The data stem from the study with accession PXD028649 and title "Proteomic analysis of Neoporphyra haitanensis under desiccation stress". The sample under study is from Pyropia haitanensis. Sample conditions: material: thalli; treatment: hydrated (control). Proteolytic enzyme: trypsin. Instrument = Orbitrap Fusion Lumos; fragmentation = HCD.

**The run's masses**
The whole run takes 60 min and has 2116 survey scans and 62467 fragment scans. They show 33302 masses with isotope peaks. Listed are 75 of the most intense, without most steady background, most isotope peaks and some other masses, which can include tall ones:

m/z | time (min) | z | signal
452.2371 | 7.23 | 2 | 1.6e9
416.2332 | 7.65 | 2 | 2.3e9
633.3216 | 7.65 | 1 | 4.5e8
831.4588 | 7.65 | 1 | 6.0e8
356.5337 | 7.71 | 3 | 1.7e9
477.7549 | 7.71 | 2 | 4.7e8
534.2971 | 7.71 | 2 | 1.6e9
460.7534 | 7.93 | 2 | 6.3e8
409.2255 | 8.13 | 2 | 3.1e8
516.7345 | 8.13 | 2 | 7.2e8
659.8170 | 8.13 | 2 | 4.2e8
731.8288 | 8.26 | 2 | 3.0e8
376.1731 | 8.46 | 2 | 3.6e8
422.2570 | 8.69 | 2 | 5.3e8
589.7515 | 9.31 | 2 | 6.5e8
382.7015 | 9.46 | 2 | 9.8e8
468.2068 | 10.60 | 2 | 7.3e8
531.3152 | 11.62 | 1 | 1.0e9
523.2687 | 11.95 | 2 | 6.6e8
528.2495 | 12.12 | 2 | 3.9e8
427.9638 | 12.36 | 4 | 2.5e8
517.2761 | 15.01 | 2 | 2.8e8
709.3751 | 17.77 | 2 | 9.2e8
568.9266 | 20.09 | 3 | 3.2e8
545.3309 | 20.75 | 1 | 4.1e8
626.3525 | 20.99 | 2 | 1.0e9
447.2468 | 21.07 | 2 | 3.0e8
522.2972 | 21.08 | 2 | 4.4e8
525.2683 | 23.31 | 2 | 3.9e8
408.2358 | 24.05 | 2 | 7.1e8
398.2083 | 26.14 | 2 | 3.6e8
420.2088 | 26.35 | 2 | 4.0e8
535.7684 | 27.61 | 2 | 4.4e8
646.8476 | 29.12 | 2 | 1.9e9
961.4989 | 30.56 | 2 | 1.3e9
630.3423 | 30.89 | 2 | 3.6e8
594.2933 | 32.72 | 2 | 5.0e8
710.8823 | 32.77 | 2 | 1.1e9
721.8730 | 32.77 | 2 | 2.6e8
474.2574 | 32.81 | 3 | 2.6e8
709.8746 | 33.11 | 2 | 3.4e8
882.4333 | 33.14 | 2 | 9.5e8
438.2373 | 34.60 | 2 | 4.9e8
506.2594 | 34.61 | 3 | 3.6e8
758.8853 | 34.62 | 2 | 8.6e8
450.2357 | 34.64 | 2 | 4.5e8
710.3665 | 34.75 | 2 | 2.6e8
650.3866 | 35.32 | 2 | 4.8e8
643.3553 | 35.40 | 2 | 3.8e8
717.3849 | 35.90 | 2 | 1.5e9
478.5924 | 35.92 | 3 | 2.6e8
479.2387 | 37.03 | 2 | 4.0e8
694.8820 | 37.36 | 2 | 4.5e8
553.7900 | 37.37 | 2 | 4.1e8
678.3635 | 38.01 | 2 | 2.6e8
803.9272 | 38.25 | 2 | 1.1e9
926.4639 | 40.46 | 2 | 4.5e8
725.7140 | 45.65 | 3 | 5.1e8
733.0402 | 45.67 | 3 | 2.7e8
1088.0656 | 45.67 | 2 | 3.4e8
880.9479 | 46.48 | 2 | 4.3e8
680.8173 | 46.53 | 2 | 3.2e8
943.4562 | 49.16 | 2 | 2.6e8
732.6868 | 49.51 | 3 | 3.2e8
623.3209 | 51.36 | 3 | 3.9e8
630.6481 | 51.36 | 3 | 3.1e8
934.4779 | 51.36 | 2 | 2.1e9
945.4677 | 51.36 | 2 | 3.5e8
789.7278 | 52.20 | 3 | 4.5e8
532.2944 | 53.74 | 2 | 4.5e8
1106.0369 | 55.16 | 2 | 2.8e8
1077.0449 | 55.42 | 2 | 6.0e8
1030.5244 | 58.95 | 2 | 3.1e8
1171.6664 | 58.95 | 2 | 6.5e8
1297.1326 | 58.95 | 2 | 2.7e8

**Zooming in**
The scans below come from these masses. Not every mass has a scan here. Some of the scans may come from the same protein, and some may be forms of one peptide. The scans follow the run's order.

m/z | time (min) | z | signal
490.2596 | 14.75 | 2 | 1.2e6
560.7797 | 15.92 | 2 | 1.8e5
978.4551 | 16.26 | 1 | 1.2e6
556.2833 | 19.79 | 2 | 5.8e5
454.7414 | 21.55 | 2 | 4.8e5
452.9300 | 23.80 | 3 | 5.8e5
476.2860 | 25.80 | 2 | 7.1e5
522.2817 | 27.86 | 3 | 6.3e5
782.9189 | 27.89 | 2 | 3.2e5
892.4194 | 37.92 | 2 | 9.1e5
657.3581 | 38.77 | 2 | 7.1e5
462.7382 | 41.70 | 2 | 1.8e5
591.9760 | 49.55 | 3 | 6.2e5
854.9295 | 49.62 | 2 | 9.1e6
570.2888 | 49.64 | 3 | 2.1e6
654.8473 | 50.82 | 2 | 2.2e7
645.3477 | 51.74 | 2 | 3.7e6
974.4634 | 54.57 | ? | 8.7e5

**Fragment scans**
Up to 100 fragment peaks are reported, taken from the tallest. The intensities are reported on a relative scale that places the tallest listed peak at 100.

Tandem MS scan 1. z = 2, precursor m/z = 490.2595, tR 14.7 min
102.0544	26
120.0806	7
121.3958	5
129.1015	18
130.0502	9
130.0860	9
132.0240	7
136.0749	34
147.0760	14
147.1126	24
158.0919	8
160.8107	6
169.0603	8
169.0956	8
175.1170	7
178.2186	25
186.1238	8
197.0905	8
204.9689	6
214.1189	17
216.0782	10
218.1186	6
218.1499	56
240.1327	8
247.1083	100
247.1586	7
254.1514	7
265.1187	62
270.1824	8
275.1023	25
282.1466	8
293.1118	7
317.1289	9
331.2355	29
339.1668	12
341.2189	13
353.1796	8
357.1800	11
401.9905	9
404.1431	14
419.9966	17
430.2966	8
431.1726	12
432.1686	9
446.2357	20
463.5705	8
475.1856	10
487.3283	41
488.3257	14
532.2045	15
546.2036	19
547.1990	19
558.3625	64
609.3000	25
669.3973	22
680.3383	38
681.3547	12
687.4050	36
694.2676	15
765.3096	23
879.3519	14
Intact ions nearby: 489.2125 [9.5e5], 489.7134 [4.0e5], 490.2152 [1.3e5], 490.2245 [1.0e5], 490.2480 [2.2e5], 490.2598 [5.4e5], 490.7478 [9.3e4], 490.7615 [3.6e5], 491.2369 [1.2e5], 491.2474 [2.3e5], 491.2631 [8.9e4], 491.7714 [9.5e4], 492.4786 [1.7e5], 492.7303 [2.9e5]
Peak labels: y6 558.3625, a2 265.1187, y2 218.1499, y5 487.3283, y7 687.4050, immonium Y 136.0749, y3 331.2355, a1 102.0544, b2-H2O 275.1023, y1 147.1126, y7-H2O 669.3973, y1-H2O 129.1015, b5-H2O 532.2045, b3-H2O 404.1431, AGVI internal 341.2189, EAGV internal 357.1800, b4-H2O 475.1856, y1-NH3 130.0860, GVI internal 270.1824, y4 430.2966, b2 293.1118
Likeliest peptide: EYEAGVIAK 99%

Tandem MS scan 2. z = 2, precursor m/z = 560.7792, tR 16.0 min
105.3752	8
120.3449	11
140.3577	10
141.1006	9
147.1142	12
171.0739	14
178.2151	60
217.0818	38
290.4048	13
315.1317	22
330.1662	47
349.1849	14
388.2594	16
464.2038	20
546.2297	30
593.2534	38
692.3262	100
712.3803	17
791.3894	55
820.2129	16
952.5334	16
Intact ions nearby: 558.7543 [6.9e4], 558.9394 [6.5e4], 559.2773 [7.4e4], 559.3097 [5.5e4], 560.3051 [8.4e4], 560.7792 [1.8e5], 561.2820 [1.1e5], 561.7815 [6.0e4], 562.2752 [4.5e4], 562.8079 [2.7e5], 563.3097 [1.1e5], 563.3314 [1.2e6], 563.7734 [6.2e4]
Peak labels: y6 692.3262, y7 791.3894, b3 330.1662, b2 217.0818, y5 593.2534, y3 349.1849
Likeliest peptide: TDLVVEDSSR 99%

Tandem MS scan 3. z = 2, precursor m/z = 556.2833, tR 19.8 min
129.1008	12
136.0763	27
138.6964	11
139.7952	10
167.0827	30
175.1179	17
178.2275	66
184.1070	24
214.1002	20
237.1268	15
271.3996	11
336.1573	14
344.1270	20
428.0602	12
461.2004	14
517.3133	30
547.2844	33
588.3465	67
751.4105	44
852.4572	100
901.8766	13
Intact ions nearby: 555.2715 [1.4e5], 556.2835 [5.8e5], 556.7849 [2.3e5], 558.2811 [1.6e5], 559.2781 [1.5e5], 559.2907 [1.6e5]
Peak labels: y7 852.4572, y5 588.3465, y6 751.4105, y4 517.3133, immonium Y 136.0763, b3-NH3 344.1270, y1 175.1179, TYA internal 336.1573
Likeliest peptide: QMTYATQLR 99%

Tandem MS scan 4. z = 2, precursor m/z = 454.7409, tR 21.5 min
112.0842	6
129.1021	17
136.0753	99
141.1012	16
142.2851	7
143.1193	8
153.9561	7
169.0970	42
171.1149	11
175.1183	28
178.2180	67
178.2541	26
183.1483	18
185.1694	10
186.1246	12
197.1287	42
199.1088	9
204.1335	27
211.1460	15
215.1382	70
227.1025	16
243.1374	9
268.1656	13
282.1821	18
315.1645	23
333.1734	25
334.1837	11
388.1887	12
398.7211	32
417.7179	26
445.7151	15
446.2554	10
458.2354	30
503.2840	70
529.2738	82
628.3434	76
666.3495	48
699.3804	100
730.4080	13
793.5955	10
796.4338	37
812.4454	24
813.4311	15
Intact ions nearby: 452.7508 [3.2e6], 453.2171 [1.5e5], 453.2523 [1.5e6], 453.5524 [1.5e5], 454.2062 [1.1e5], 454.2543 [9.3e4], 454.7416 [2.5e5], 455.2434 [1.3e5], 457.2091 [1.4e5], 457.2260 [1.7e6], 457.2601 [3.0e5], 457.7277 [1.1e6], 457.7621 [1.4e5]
Peak labels: immonium Y 136.0753, a2 215.1382, y5 503.2840, y6 666.3495, y2 204.1335, y3 333.1734, y3-H2O 315.1645, y1-H2O 129.1021, b3-H2O 388.1887, y2-H2O 186.1246, y4 446.2554, b2 243.1374
Likeliest peptide: EIYGLEGK 90%

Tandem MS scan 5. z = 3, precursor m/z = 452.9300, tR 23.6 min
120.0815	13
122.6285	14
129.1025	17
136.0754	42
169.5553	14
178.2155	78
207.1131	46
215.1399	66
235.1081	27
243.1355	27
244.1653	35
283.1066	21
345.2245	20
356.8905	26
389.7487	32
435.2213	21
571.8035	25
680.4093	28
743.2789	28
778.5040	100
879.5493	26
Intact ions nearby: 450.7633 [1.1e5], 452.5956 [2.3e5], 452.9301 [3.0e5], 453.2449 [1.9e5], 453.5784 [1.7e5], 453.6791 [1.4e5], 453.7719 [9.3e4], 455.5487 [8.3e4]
Peak labels: y7 778.5040, a2 215.1399, SF-CO internal 207.1131, y2 244.1653, y7²⁺ 389.7487, b2 243.1355, SF internal 235.1081, y8 879.5493, y1-H2O 129.1025, immonium F 120.0815
Likeliest peptide: LESFTPARPLPK at M+1 90%

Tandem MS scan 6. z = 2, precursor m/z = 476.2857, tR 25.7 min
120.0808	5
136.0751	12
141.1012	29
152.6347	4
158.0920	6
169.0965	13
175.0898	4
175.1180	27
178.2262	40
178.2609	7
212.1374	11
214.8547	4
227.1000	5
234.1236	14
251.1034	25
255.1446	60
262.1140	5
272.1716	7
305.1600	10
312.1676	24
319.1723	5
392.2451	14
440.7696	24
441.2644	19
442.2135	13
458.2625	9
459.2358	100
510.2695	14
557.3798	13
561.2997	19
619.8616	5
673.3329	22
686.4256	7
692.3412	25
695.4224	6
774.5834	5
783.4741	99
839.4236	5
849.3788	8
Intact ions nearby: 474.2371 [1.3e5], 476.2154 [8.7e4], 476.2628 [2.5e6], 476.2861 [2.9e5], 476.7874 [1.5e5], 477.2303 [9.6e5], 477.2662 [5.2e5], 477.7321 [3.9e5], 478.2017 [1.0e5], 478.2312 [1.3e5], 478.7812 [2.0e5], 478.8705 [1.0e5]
Peak labels: y7 783.4741, a2 141.1012, y1 175.1180, y8²⁺ 440.7696, y7²⁺ 392.2451, b2 169.0965, y5 557.3798, y6 686.4256, y1-NH3 158.0920
Likeliest peptide: APPEVALVR 99%

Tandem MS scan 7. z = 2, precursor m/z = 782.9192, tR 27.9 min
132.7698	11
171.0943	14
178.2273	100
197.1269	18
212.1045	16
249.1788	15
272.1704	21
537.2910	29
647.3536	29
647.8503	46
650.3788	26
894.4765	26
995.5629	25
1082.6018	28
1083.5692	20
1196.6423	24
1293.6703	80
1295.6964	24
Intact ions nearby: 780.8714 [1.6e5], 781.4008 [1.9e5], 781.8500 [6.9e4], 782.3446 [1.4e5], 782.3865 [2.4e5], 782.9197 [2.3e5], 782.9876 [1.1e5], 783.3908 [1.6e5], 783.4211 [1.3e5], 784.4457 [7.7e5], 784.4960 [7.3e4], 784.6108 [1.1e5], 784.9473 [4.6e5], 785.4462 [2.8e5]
Peak labels: b12 1293.6703, y4 537.2910, y11²⁺ 647.3536, y9 1082.6018, y5 650.3788, y10 1196.6423, y2 272.1704
Likeliest peptide: SALPNATIM(+15.99)LHQPR 90%

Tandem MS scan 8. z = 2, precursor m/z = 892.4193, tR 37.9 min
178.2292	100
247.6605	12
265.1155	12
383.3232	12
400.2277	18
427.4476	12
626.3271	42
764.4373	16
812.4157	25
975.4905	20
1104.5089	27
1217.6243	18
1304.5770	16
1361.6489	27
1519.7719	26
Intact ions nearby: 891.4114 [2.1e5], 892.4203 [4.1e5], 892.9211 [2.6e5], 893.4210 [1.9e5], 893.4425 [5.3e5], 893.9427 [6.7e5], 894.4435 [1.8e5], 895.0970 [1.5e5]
Peak labels: y5 626.3271, y8 1104.5089, y11 1361.6489, y6 812.4157, y3 400.2277, b2 265.1155
Likeliest peptide: YTSAGSIEYWPEPQR 90%

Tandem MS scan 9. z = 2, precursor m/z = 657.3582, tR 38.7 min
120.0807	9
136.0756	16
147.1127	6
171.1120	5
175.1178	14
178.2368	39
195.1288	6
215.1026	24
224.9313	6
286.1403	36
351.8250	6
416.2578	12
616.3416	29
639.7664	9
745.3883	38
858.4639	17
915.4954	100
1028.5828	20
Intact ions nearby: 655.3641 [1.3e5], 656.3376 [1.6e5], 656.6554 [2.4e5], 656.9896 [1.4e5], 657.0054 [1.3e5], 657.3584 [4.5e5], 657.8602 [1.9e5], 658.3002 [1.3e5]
Peak labels: y9 915.4954, y7 745.3883, b3 286.1403, y6 616.3416, b2 215.1026, y10 1028.5828, y8 858.4639, y1 175.1178, y4 416.2578, LG internal 171.1120
Likeliest peptide: VDALGLEAEAVAR 99%

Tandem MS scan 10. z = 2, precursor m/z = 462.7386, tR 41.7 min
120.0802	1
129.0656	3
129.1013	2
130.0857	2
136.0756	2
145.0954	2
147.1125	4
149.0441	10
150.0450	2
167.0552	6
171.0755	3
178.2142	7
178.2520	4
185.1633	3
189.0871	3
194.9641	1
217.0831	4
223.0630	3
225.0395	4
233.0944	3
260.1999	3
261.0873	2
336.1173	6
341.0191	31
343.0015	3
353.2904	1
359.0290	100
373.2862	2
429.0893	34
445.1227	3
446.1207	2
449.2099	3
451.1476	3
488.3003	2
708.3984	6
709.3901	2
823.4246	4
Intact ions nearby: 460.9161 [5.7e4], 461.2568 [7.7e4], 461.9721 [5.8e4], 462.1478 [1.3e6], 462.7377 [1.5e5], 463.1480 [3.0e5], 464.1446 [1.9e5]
Peak labels: y6 708.3984, y1 147.1125, y7 823.4246, b2 217.0831, a2 189.0871, y2 260.1999, immonium Y 136.0756, y4 488.3003, y1-NH3 130.0857, y3 373.2862, y1-H2O 129.1013
Likeliest peptide: TDGYDIIK 90%

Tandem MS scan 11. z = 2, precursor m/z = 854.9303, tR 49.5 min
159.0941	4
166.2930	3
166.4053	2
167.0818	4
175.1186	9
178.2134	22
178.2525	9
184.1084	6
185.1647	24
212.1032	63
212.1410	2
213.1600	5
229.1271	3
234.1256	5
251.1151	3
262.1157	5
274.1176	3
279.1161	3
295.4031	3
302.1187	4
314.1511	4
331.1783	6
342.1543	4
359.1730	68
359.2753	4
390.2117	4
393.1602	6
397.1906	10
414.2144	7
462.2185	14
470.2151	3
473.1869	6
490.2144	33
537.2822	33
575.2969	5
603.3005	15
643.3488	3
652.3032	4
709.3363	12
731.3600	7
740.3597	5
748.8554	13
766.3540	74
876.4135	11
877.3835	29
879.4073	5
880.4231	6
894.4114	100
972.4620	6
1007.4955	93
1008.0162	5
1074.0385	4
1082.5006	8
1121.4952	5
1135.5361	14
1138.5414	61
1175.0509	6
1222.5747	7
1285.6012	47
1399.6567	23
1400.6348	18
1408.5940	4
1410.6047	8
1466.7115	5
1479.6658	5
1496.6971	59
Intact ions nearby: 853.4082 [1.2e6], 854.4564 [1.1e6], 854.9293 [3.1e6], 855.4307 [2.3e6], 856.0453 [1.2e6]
Peak labels: y8 894.4114, y9 1007.4955, y7 766.3540, PNF internal 359.1730, PN internal 212.1032, y10 1138.5414, y13 1496.6971, y11 1285.6012, PNFM internal 490.2144, y4 537.2822, y8-NH3 877.3835, a2 185.1647, y12 1399.6567, PNFMI internal 603.3005, y13²⁺ 748.8554, y6 709.3363, y8-H2O 876.4135, y1 175.1186, PNFMIQ internal 731.3600, NFM internal 393.1602, PN-CO internal 184.1084, b2 213.1600, y10-NH3 1121.4952, y13-NH3 1479.6658, y3 390.2117, y5 652.3032, FM internal 279.1161
Likeliest peptide: VIPNFMIQGGDFTNR 99%

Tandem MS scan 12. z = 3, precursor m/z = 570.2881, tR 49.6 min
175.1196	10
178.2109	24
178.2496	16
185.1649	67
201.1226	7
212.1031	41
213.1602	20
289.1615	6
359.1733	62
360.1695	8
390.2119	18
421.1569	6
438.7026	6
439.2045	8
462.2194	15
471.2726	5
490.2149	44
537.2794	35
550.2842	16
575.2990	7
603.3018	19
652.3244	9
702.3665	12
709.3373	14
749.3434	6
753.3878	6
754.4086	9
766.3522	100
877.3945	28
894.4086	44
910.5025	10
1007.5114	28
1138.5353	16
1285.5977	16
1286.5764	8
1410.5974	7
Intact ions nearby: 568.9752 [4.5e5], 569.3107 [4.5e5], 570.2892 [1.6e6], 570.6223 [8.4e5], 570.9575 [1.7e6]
The same neutral mass as scan 11, at another charge and at about the same time. Recurring here: scan 11's b2, y1, y3, y4, y7, y8, y10 and y11.
Peak labels: y7 766.3522, a2 185.1649, PNF internal 359.1733, y8 894.4086, PNFM internal 490.2149, PN internal 212.1031, y4 537.2794, b2 213.1602, PNFMI internal 603.3018, y3 390.2119, y10 1138.5353, y11 1285.5977, b6 702.3665, y1 175.1196, y8-H2O²⁺ 438.7026, y2 289.1615
Likeliest peptide: VIPNFMIQGGDFTNR 99%

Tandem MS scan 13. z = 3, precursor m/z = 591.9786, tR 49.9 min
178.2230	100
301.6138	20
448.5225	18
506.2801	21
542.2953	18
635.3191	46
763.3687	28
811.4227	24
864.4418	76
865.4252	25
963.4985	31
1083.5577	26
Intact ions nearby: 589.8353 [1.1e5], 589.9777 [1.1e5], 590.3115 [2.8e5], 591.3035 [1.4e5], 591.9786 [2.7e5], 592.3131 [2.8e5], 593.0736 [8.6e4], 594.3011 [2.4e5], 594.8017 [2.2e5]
Peak labels: y5 635.3191, y8 963.4985, y6 763.3687, b9 811.4227, y4 506.2801
Likeliest peptide: AGIEAVQAAVTQEMTVR 90%

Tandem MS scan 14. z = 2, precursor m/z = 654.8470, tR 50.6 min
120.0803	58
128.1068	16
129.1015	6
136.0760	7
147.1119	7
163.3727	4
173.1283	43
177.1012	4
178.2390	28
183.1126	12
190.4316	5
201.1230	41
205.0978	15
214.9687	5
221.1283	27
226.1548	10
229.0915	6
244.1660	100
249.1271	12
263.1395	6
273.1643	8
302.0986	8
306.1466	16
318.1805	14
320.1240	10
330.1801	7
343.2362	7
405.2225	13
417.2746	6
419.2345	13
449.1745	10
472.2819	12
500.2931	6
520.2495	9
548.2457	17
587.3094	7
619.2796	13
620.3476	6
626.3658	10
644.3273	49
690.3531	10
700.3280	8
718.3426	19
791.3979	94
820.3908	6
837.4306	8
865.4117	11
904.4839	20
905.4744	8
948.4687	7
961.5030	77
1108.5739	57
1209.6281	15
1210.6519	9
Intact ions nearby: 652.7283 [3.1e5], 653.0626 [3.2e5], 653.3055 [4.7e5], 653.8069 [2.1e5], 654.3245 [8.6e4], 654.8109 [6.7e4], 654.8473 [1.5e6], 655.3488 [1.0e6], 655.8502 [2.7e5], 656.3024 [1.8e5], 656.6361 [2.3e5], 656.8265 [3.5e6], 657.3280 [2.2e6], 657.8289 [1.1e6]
Peak labels: none
Likeliest peptide: not identified

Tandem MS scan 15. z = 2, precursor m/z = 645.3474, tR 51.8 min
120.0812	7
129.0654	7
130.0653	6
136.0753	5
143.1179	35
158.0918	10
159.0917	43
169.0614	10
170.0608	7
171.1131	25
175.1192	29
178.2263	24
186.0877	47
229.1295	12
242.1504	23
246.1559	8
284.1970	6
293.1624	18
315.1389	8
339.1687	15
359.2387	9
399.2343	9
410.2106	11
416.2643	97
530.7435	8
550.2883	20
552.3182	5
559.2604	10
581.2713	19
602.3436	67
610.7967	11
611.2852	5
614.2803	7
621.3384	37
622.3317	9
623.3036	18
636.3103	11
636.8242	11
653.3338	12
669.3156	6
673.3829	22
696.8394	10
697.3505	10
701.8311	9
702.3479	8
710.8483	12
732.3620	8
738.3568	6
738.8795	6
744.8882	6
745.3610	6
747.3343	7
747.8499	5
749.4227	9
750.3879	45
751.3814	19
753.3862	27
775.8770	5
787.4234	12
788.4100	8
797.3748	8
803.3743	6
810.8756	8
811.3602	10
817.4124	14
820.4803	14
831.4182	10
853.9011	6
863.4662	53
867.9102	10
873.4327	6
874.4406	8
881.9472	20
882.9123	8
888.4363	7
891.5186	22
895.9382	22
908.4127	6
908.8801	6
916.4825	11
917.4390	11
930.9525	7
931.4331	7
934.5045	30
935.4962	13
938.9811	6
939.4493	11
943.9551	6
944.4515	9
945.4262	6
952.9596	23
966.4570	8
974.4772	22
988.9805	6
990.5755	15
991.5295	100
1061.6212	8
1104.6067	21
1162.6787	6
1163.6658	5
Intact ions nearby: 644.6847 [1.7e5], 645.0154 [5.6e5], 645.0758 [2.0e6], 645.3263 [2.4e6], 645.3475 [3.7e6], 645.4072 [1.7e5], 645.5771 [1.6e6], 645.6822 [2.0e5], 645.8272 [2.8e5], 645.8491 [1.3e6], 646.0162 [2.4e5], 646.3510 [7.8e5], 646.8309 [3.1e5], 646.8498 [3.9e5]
Peak labels: y9 991.5295, y7 863.4662, b2 186.0877, y6 750.3879, y5 621.3384, y8 934.5045, y1 175.1192, LGA internal 242.1504, y10 1104.6067, b4-NH3 339.1687, y8-H2O 916.4825, b5-NH3 410.2106, p-NH3²⁺ 636.8242, b2-NH3 169.0614, a2 158.0918, y6-H2O 732.3620, immonium F 120.0812
Likeliest peptide: ANLGALEAFVER 99%

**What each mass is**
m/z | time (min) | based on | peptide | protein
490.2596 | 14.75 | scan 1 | EYEAGVIAK | Uncharacterized protein (A0ACC3CFS3)
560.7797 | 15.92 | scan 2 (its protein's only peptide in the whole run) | TDLVVEDSSR | Uncharacterized protein (A0ACC3C4U7) (rests on one peptide)
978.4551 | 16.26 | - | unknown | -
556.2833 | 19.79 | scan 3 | QMTYATQLR | Uncharacterized protein (A0ACC3CFS3)
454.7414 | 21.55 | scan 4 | EIYGLEGK | Uncharacterized protein (A0ACC3BJF5)
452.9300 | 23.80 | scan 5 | LESFTPARPLPK at M+1 | Uncharacterized protein (A0ACC3BLI4)
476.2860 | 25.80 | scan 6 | APPEVALVR | Uncharacterized protein (A0ACC3BJF5)
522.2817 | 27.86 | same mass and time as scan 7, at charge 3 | SALPNATIM(+15.99)LHQPR | Uncharacterized protein (A0ACC3C1L5)
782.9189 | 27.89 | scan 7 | SALPNATIM(+15.99)LHQPR | Uncharacterized protein (A0ACC3C1L5)
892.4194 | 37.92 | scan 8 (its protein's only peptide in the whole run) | YTSAGSIEYWPEPQR | Uncharacterized protein (A0ACC3BIM7) (rests on one peptide)
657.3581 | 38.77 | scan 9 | VDALGLEAEAVAR | Uncharacterized protein (A0ACC3BJF5)
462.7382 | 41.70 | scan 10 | TDGYDIIK | Uncharacterized protein (A0ACC3BUU5)
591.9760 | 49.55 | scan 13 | AGIEAVQAAVTQEMTVR | Uncharacterized protein (A0ACC3BJF5)
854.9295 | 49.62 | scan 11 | VIPNFMIQGGDFTNR | Uncharacterized protein (A0ACC3BUU5)
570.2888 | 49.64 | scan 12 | VIPNFMIQGGDFTNR | Uncharacterized protein (A0ACC3BUU5)
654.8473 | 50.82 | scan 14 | unknown | -
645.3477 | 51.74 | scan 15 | ANLGALEAFVER | Uncharacterized protein (A0ACC3BLI4)
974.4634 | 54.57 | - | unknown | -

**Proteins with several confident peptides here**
- Scans 1 and 3: 2 peptides of Uncharacterized protein (I4F81_011262, A0ACC3CFS3, Pyropia yezoensis). These scans cover residues 152-169 of its 191 residues.
- Scans 4, 6, 9 and 13: 4 peptides of Uncharacterized protein (I4F81_000713, A0ACC3BJF5, Pyropia yezoensis). These scans cover residues 204-220, 295-303 and 368-388 of its 441 residues.
- Scans 5 and 15: 2 peptides of Uncharacterized protein (I4F81_001410, A0ACC3BLI4, Pyropia yezoensis). These scans cover residues 282-293 and 346-357 of its 441 residues.
- Scans 10, 11 and 12: 2 peptides of Uncharacterized protein (I4F81_004233, A0ACC3BUU5, Pyropia yezoensis). These scans cover residues 106-120 and 183-190 of its 215 residues.